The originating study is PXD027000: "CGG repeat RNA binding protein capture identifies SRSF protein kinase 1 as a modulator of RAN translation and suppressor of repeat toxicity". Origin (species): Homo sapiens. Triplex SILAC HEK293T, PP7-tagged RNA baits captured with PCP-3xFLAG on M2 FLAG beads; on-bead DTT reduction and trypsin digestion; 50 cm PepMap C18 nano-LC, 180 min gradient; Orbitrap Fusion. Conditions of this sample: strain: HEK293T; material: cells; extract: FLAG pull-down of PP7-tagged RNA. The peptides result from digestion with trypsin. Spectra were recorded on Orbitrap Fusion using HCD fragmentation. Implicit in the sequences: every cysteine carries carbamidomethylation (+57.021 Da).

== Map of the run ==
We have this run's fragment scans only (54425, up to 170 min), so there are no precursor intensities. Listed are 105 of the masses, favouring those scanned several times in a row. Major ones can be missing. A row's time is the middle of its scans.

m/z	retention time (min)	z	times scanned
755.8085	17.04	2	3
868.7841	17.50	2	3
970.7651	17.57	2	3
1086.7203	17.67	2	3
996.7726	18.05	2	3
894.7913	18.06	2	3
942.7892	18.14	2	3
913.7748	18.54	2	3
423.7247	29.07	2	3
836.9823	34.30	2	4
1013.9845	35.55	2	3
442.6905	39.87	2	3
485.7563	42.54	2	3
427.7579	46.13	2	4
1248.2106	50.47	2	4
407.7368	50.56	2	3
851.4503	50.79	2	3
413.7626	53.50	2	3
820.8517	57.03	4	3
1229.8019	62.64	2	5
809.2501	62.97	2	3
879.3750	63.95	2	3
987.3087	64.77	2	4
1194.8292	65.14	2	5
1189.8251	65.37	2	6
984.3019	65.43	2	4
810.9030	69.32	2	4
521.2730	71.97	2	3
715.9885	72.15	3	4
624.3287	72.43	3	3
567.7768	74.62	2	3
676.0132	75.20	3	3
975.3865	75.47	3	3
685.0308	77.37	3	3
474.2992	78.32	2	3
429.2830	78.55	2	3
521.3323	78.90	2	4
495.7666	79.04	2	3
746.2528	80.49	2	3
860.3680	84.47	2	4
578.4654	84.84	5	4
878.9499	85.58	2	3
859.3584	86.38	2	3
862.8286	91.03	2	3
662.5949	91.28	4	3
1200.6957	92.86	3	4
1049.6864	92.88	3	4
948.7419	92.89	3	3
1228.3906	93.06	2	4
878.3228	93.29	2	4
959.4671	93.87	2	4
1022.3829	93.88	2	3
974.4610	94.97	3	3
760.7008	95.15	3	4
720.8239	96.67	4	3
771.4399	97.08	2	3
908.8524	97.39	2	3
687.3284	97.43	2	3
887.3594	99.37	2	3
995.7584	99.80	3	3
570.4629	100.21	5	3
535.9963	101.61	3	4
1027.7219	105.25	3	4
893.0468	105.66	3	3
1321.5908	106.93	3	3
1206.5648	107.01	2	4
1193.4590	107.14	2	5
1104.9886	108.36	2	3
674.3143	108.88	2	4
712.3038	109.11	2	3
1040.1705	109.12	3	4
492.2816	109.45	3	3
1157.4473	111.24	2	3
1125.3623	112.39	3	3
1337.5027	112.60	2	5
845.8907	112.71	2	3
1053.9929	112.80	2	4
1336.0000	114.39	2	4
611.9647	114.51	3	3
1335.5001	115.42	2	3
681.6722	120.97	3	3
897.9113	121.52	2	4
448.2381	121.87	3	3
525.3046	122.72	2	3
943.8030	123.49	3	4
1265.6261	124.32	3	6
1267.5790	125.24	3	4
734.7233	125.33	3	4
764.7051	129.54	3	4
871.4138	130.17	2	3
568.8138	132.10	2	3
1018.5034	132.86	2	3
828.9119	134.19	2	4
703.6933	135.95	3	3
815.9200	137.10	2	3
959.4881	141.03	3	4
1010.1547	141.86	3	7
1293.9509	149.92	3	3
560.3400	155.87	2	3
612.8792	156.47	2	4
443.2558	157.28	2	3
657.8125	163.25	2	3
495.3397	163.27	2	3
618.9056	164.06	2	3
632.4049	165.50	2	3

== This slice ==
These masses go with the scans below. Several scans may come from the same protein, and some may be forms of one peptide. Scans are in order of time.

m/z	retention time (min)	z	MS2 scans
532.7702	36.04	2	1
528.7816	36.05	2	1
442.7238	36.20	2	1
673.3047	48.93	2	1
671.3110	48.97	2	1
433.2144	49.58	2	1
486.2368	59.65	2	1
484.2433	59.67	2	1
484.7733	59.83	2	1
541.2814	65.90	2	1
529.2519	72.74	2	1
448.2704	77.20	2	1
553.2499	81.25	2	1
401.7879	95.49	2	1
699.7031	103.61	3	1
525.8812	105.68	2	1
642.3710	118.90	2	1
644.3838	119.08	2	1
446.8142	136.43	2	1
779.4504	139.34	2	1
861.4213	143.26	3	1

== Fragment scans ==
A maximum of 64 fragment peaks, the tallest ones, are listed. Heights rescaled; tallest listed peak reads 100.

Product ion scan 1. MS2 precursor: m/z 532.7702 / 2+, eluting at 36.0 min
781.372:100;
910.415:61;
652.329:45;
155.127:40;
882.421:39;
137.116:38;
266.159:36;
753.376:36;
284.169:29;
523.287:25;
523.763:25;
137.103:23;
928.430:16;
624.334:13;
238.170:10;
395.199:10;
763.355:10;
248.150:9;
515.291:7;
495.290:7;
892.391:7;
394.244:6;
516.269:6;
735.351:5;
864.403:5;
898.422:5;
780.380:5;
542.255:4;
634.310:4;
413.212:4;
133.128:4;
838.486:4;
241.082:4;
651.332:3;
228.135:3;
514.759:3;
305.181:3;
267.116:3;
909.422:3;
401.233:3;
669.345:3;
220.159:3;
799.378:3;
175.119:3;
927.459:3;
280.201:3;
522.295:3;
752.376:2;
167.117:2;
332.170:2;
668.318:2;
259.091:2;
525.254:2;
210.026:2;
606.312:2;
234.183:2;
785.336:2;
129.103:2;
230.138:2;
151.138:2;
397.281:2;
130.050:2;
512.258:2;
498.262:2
Assignments:
155.13	y1
284.17	y2
413.21	y3
542.26	y4
785.34	y6
898.42	y7
280.20	b2
394.24	b3
523.29	b4
652.33	b5
781.37	b6
910.42	b7
137.12	y1-H2O
266.16	y2-H2O
395.20	y3-H2O
763.36	b6-H2O
495.29	a4
624.33	a5
753.38	a6
882.42	a7
523.76	precursor-H2O 2+
228.14	int IN
241.08	int EE-H2O
259.09	int EE
Interpretation: R[Label:13C(6)15N(4)]INEEEEK[Label:13C(6)15N(2)] [99%]

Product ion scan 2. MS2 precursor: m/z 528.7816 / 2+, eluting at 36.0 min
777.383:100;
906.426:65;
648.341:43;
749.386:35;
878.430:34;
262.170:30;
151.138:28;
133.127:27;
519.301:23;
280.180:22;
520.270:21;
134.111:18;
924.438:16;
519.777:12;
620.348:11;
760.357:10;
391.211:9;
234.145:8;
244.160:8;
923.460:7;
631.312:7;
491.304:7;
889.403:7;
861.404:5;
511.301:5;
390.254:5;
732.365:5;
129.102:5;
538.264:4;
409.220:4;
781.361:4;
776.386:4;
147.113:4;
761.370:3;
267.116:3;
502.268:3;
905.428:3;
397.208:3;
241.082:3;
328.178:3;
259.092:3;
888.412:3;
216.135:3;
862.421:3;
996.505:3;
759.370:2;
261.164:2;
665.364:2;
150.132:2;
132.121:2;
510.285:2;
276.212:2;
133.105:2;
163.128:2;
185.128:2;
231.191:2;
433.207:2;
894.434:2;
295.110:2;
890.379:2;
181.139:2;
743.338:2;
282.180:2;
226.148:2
Assignments:
151.14	y1
280.18	y2
409.22	y3
538.26	y4
894.43	y7
276.21	b2
390.25	b3
519.30	b4
648.34	b5
777.38	b6
906.43	b7
133.13	y1-H2O
134.11	y1-NH3
262.17	y2-H2O
391.21	y3-H2O
502.27	b4-NH3
631.31	b5-NH3
759.37	b6-H2O
760.36	b6-NH3
888.41	b7-H2O
889.40	b7-NH3
491.30	a4
620.35	a5
749.39	a6
878.43	a7
519.78	precursor-H2O 2+
520.27	precursor-NH3 2+
241.08	int EE-H2O
259.09	int EE
Interpretation: R[Label:13C(6)]INEEEEK[Label:2H(4)] [99%]

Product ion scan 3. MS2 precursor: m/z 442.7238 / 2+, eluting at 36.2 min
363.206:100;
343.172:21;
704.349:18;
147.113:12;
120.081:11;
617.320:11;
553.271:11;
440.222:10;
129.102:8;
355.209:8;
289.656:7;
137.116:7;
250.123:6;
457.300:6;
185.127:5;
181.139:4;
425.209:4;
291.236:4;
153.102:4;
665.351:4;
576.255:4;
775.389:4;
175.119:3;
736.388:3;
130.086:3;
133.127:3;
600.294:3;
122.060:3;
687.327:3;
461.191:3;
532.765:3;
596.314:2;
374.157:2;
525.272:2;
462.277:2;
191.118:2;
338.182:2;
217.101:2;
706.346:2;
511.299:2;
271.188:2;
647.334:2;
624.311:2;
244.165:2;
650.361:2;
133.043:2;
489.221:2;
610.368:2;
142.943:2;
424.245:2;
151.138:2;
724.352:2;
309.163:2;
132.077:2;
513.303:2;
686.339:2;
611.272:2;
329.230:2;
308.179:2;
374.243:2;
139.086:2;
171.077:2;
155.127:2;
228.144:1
Assignments:
147.11	y1
374.24	y3
511.30	y4
610.37	y5
129.10	y1-H2O
130.09	y1-NH3
133.04	imm(C(cam))
Interpretation: NCVHVQK [90%]

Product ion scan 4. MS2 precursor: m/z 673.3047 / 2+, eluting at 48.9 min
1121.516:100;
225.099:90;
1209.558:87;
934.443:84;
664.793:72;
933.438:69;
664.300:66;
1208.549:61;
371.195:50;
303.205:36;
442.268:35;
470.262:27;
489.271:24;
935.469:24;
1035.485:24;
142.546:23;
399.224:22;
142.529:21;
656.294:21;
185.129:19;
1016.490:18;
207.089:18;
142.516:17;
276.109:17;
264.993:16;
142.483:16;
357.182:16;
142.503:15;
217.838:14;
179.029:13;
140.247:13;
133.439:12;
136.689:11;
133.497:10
Assignments:
185.13	y1
933.44	y8
1121.52	y10
1208.55	y11
225.10	b2
207.09	b2-H2O
664.30	precursor-H2O 2+
664.79	precursor-NH3 2+
1209.56	y11 isotope
Interpretation: HSSTPNSSEFSR[Label:13C(6)15N(4)] [70%]; else other [30%]

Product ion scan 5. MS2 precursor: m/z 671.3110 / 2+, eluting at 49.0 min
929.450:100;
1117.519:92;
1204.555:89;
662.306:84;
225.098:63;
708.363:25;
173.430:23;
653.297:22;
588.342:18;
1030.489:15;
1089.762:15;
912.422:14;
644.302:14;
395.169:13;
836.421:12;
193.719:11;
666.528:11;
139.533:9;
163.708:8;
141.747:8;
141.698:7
Assignments:
929.45	y8
1030.49	y9
1117.52	y10
1204.56	y11
225.10	b2
912.42	y8-NH3
395.17	b4-H2O
662.31	precursor-H2O 2+
Interpretation: HSSTPNSSEFSR[Label:13C(6)] [85%]; else other [15%]

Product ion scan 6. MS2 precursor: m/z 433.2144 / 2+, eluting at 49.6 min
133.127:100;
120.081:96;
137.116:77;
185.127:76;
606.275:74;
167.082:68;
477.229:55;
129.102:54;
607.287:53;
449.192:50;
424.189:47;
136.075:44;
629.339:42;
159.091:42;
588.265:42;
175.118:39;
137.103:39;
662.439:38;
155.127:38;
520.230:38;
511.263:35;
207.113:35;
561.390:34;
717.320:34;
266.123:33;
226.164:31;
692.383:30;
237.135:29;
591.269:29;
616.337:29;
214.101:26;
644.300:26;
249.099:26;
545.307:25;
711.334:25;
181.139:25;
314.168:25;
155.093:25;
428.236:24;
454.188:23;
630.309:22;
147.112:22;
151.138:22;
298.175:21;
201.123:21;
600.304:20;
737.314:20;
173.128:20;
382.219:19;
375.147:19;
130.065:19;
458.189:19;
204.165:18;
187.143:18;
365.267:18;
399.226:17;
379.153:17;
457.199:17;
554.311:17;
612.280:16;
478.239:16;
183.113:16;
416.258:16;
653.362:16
Assignments:
155.13	y1
226.16	y2
600.30	y5
266.12	b2
454.19	b4
137.12	y1-H2O
711.33	y6-NH3
249.10	b2-NH3
379.15	b3-H2O
159.09	imm(W)
Interpretation: HQMGWAK[Label:13C(6)15N(2)] [65%]; else other [35%]

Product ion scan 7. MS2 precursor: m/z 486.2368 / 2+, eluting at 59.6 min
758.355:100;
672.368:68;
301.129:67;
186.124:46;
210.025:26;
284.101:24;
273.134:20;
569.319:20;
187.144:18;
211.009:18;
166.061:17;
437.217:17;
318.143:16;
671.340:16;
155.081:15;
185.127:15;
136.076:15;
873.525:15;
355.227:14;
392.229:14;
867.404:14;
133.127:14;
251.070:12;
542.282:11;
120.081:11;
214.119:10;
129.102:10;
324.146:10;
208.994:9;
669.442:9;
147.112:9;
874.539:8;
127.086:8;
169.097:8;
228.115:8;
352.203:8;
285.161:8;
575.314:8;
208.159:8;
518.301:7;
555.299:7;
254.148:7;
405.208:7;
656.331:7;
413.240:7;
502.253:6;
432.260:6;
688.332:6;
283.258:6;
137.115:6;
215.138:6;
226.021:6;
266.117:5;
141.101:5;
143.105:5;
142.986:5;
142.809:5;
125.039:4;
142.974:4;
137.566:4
Assignments:
185.13	y1
413.24	y3
542.28	y4
758.36	y6
214.12	b2
186.12	a2
Interpretation: NVSEELDR[Label:13C(6)15N(4)] [95%]

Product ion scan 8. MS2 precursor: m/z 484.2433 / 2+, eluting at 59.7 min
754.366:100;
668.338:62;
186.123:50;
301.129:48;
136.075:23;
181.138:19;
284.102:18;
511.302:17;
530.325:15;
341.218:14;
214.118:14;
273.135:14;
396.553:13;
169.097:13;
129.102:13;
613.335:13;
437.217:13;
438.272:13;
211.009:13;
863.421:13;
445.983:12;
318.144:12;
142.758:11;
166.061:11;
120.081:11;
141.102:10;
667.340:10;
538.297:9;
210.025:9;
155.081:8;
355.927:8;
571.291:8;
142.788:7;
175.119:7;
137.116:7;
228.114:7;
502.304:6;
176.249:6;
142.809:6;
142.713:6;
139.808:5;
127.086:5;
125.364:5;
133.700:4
Against scan 7, this peptide measures about 3.99 Da lighter. Shared peaks include scan 7's b2. Moved by the same mass: that scan's y1 to 181.14, y4 to 538.30, y6 to 754.37.
Assignments:
181.14	y1
538.30	y4
667.34	y5
754.37	y6
214.12	b2
186.12	a2
Interpretation: NVSEELDR[Label:13C(6)] [98%]

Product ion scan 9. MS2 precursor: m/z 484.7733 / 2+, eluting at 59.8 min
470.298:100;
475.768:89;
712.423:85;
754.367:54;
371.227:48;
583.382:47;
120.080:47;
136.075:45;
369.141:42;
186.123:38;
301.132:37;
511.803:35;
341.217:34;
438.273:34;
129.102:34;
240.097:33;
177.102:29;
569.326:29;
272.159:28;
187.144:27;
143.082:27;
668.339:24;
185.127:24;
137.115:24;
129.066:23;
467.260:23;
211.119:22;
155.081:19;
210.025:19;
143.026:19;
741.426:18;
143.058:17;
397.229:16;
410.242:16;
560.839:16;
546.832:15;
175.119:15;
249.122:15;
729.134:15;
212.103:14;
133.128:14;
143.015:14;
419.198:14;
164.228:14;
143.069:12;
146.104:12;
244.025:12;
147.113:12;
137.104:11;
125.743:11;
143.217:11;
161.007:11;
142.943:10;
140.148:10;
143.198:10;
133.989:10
Assignments:
185.13	y1
272.16	y2
371.23	y3
470.30	y4
583.38	y5
712.42	y6
240.10	b2-NH3
369.14	b3-NH3
475.77	precursor-H2O 2+
Interpretation: QQEIVVSR[Label:13C(6)15N(4)] [99%]

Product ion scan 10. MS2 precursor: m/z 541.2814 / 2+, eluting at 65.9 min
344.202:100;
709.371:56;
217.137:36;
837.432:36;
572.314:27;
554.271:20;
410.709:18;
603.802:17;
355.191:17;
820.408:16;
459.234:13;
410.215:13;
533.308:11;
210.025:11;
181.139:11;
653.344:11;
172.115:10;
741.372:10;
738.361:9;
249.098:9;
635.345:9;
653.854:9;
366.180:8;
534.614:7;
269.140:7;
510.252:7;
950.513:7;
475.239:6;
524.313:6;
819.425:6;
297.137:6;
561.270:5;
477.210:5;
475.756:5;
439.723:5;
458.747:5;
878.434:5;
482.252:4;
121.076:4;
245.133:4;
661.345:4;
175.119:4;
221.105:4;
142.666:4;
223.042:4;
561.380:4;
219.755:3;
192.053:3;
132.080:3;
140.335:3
Assignments:
181.14	y1
344.20	y2
459.23	y3
572.31	y4
709.37	y5
355.19	y5 2+
837.43	y6
950.51	y7
475.76	y7 2+
245.13	b2
510.25	b4
738.36	b6
819.43	y6-H2O
820.41	y6-NH3
410.22	y6-H2O 2+
410.71	y6-NH3 2+
217.14	a2
482.25	a4
366.18	int HID
Interpretation: MLQHIDYR[Label:13C(6)] [99%]

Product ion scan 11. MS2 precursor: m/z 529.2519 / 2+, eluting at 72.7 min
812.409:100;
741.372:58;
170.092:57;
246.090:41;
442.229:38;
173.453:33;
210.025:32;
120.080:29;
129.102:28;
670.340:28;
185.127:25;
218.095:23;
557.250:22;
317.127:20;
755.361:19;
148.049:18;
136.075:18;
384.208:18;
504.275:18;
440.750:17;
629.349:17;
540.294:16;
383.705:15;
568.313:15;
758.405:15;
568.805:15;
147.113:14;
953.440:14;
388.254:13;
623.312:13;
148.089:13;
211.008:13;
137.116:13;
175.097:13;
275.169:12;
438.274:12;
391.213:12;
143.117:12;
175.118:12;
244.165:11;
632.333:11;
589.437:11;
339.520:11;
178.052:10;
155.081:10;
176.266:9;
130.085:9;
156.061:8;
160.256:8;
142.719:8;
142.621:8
Assignments:
185.13	y1
442.23	y4
557.25	y5
670.34	y6
741.37	y7
812.41	y8
246.09	b2
317.13	b3
218.10	a2
Interpretation: NMAALDAADR[Label:13C(6)15N(4)] [99%]

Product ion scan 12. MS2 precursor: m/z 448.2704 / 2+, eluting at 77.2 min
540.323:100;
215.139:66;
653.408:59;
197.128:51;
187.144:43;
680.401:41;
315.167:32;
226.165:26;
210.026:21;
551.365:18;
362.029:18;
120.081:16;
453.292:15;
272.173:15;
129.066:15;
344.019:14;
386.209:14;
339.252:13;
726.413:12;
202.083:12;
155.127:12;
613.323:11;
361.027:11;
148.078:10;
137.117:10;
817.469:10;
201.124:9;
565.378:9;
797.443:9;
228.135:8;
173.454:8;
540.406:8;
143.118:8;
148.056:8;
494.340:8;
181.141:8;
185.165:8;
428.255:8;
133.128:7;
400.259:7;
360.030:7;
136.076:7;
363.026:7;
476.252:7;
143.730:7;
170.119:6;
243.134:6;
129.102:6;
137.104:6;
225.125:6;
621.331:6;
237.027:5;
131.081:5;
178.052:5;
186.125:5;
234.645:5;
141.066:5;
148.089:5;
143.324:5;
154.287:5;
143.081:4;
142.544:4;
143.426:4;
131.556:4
Assignments:
155.13	y1
226.17	y2
339.25	y3
453.29	y4
540.32	y5
653.41	y6
243.13	b2
137.12	y1-H2O
225.13	b2-H2O
215.14	a2
315.17	int ISN
Interpretation: EIISNLAK[Label:13C(6)15N(2)] [99%]

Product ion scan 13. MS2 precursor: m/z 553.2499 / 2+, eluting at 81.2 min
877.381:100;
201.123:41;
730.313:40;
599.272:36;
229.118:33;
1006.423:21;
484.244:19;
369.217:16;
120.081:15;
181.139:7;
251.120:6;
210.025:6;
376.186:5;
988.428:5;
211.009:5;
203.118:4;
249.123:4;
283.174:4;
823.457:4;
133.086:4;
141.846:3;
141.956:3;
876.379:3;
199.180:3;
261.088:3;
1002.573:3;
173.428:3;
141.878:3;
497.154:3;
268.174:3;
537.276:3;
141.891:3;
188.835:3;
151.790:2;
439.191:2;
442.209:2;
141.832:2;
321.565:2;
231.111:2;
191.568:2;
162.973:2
Assignments:
181.14	y1
268.17	y2
369.22	y3
484.24	y4
599.27	y5
730.31	y6
877.38	y7
439.19	y7 2+
1006.42	y8
229.12	b2
376.19	b3
201.12	a2
120.08	imm(F)
Interpretation: VEFMDDTSR[Label:13C(6)] [99%]

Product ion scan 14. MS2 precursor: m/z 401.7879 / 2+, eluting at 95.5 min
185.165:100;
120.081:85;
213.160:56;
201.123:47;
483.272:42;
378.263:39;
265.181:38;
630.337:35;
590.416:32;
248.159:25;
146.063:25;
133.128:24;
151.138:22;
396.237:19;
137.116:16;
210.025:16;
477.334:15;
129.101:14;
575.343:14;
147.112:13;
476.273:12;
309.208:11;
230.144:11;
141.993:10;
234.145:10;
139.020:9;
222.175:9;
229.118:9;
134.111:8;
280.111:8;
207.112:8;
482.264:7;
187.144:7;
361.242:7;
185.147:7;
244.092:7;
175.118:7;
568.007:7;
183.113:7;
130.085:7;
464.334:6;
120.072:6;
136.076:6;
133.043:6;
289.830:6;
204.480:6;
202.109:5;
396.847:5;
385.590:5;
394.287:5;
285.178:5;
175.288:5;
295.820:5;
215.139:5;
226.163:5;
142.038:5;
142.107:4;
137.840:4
Assignments:
151.14	y1
265.18	y2
378.26	y3
477.33	y4
590.42	y5
213.16	b2
133.13	y1-H2O
134.11	y1-NH3
361.24	y3-NH3
185.17	a2
Interpretation: LVLVLNK[Label:2H(4)] [99%]

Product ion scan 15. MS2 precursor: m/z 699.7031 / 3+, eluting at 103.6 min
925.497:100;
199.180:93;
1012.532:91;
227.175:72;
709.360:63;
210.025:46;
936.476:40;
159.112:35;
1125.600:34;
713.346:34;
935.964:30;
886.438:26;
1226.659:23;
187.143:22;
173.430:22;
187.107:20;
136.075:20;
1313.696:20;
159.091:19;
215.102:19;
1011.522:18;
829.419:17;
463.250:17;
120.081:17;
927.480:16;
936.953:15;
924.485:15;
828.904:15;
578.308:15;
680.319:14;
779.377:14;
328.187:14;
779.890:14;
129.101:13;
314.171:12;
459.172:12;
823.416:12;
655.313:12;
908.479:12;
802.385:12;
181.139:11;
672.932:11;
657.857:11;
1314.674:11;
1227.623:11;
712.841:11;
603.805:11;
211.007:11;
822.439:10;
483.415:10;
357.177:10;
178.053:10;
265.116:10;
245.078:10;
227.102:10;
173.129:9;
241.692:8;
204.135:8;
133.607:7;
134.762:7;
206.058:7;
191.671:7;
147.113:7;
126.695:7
Assignments:
181.14	y1
925.50	y7
463.25	y7 2+
1012.53	y8
1125.60	y9
1226.66	y10
1313.70	y11
779.38	y13 2+
828.90	y14 2+
886.44	y15 2+
935.96	y16 2+
227.18	b2
908.48	y7-NH3
713.35	y12-NH3 2+
199.18	a2
187.11	int VD-CO
215.10	int VD
227.10	int PE
245.08	int DE
314.17	int VDV
328.19	int LVD
459.17	int DVDE
Interpretation: LLVDVDESTLSPEEQK[Label:2H(4)]ER[Label:13C(6)] [99%]

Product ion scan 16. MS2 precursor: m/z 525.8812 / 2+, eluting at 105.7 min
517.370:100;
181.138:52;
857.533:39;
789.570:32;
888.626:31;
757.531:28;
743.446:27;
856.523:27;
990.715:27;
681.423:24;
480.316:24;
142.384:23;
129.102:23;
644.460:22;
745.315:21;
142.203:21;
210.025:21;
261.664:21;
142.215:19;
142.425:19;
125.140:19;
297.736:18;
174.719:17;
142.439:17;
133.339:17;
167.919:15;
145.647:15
Assignments:
181.14	y1
789.57	y7
888.63	y8
644.46	b6
757.53	b7
517.37	precursor-NH3 2+
Interpretation: R[Label:13C(6)]VLGLVLLR[Label:13C(6)] [99%]

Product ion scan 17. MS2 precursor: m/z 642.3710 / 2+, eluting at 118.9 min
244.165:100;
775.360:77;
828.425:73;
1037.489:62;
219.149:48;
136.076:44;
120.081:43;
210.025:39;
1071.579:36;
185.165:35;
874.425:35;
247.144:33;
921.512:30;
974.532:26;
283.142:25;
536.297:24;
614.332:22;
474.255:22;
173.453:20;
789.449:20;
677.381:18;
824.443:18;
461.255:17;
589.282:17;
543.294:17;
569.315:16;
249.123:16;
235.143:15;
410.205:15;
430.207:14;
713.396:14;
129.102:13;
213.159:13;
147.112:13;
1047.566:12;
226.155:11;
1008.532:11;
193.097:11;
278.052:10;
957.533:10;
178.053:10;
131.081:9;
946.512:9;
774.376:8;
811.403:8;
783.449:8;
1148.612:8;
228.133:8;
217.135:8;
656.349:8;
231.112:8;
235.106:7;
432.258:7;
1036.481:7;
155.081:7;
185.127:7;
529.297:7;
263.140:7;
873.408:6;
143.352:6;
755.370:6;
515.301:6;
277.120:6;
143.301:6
Assignments:
147.11	y1
244.17	y2
529.30	y5
789.45	y7
974.53	y9
1071.58	y10
536.30	y10 2+
213.16	b2
129.10	y1-H2O
226.16	y2-H2O
185.17	a2
283.14	int PGQ
430.21	int PGQF
543.29	int PGQFL
614.33	int PGQFLA
120.08	imm(F)
Interpretation: IVPGQFLAVDPK [99%]

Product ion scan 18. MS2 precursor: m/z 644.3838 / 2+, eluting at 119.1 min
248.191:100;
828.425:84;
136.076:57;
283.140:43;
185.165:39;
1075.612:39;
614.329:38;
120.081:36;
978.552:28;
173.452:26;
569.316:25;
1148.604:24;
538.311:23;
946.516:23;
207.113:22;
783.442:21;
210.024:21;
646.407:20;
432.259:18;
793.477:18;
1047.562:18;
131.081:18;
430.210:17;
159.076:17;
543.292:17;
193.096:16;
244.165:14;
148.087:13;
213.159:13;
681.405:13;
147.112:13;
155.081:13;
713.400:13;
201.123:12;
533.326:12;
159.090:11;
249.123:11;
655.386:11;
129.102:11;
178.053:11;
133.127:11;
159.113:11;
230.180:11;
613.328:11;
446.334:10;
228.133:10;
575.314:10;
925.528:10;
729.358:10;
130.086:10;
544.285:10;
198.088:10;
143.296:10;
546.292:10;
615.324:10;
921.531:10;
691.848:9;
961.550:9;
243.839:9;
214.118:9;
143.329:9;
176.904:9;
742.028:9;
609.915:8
Compared with scan 17, the neutral mass is about 4.03 Da heavier. The peaks in common include scan 17's b2. Moved by the same mass: scan 17's y2 to 248.19, y5 to 533.33, y7 to 793.48, y9 to 978.55, y10 to 1075.61.
Assignments:
248.19	y2
533.33	y5
646.41	y6
793.48	y7
921.53	y8
978.55	y9
1075.61	y10
538.31	y10 2+
213.16	b2
133.13	y1-H2O
230.18	y2-H2O
185.17	a2
283.14	int PGQ
430.21	int PGQF
543.29	int PGQFL
614.33	int PGQFLA
120.08	imm(F)
Interpretation: IVPGQFLAVDPK[Label:2H(4)] [99%]

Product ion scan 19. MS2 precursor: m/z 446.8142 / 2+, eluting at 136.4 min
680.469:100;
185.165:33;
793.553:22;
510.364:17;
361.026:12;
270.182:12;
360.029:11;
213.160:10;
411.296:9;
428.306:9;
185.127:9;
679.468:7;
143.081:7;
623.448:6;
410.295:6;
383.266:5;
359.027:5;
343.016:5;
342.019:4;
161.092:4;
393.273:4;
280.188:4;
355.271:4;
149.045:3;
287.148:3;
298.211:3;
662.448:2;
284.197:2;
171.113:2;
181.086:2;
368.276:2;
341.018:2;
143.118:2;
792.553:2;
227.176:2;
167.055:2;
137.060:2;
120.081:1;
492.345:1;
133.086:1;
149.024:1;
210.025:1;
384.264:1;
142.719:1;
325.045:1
Assignments:
185.13	y1
298.21	y2
411.30	y3
510.36	y4
623.45	y5
680.47	y6
793.55	y7
213.16	b2
270.18	b3
383.27	b4
185.17	a2
355.27	a4
143.12	int LG-CO
171.11	int LG
227.18	int LL
284.20	int LGL
Interpretation: VLGLVLLR[Label:13C(6)15N(4)] [99%]

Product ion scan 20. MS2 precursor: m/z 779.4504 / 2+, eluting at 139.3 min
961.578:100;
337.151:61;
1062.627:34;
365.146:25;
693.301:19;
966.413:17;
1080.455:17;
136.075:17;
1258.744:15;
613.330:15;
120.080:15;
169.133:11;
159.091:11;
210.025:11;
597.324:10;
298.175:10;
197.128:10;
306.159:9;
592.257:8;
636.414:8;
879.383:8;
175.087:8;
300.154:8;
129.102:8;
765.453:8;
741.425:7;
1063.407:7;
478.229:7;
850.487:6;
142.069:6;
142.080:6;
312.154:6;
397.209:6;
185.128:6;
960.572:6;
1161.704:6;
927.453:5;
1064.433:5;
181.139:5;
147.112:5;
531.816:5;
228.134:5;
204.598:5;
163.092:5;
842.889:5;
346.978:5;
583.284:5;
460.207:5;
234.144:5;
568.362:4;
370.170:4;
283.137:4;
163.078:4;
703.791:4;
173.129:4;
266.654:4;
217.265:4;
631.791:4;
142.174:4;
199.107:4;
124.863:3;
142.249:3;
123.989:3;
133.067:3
Assignments:
181.14	y1
636.41	y5
765.45	y6
961.58	y8
1062.63	y9
531.82	y9 2+
1161.70	y10
1258.74	y11
185.13	b2
300.15	b3
397.21	b4
597.32	b6
298.18	int PVT
312.15	int DPV
Interpretation: LADPVTPVETILQR[Label:13C(6)] [99%]

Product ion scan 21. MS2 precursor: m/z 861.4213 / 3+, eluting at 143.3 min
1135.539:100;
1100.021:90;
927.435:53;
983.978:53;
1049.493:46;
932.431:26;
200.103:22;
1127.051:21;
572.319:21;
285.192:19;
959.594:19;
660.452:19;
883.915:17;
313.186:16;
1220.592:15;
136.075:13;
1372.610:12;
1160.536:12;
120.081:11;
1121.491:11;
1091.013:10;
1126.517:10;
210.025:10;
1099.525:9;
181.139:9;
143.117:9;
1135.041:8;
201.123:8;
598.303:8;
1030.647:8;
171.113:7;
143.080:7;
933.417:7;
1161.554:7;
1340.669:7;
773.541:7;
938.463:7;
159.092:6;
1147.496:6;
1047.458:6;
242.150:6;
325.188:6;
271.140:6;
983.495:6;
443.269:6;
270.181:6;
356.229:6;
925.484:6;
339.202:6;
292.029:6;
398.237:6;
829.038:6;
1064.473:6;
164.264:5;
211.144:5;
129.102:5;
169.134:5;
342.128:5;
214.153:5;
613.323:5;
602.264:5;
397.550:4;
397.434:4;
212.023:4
Assignments:
181.14	y1
443.27	y3
572.32	y4
932.43	y7
1047.46	y8
1160.54	y9
1372.61	y11
883.92	y14 2+
927.44	y15 2+
983.98	y16 2+
1049.49	y17 2+
1100.02	y18 2+
1135.54	y19 2+
1220.59	y21 2+
143.08	b2
200.10	b3
313.19	b4
1091.01	y18-H2O 2+
1126.52	y19-H2O 2+
598.30	b7-H2O
285.19	a4
143.12	int GL-CO
171.11	int GL
201.12	int IS
242.15	int AGL
136.08	imm(Y)
Interpretation: AAGLATMISTMR[Label:13C(6)]PDIDNMDEYVR[Label:13C(6)] [99%]

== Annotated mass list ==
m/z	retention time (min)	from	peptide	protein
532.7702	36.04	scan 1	R[Label:13C(6)15N(4)]INEEEEK[Label:13C(6)15N(2)]	SREK1IP1
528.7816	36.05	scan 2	R[Label:13C(6)]INEEEEK[Label:2H(4)]	SREK1IP1
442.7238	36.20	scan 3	NCVHVQK	GNL3L
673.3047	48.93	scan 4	HSSTPNSSEFSR[Label:13C(6)15N(4)] (uncertain)	SREK1IP1, if the peptide is right
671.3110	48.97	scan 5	HSSTPNSSEFSR[Label:13C(6)]	SREK1IP1
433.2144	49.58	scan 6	HQMGWAK[Label:13C(6)15N(2)] (uncertain)	GNL3L, if the peptide is right
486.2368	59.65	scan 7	NVSEELDR[Label:13C(6)15N(4)]	SF3B3
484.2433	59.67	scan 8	NVSEELDR[Label:13C(6)]	SF3B3
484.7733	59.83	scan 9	QQEIVVSR[Label:13C(6)15N(4)]	SF3B3
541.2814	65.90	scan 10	MLQHIDYR[Label:13C(6)]	SNRPB (or a close relative)
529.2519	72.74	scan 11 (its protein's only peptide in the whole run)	NMAALDAADR[Label:13C(6)15N(4)]	CDIPT (rests on one peptide)
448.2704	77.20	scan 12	EIISNLAK[Label:13C(6)15N(2)]	SF3B1
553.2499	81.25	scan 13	VEFMDDTSR[Label:13C(6)]	RPS28
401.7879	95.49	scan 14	LVLVLNK[Label:2H(4)]	GNL3L (or a close relative)
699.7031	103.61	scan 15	LLVDVDESTLSPEEQK[Label:2H(4)]ER[Label:13C(6)]	SF3B1
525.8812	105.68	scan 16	R[Label:13C(6)]VLGLVLLR[Label:13C(6)]	SNRPB (or a close relative)
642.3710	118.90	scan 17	IVPGQFLAVDPK	SF3B3
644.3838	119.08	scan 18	IVPGQFLAVDPK[Label:2H(4)]	SF3B3
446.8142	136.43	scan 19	VLGLVLLR[Label:13C(6)15N(4)]	SNRPB (or a close relative)
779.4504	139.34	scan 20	LADPVTPVETILQR[Label:13C(6)]	GNL3L
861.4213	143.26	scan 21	AAGLATMISTMR[Label:13C(6)]PDIDNMDEYVR[Label:13C(6)]	SF3B1

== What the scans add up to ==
- Scans 1, 2 and 5: 2 peptides of Protein SREK1IP1 (SREK1IP1, Q8N9Q2). These scans cover residues 69-76 and 143-154 of its 155 residues. Scan 4 may belong here too.
- Scans 3, 14 and 20: 3 peptides of Guanine nucleotide-binding protein-like 3-like protein (GNL3L, Q9NVN8). These scans cover residues 168-174 and 321-341 of its 582 residues. 1 of the peptides could also come from a close relative. Scan 6 may belong here too.
- Scans 7, 8, 9, 17 and 18: 3 peptides of Splicing factor 3B subunit 3 (SF3B3, Q15393). These scans cover residues 27-34, 115-126 and 1192-1199 of its 1217 residues.
- Scans 10, 16 and 19: 3 peptides of Small nuclear ribonucleoprotein-associated proteins B and B' (SNRPB, P14678). These scans cover residues 9-16 and 65-73 of its 240 residues. Each could also come from a close relative.
- Scans 12, 15 and 21: 3 peptides of Splicing factor 3B subunit 1 (SF3B1, O75533). These scans cover residues 478-495 and 595-625 of its 1304 residues.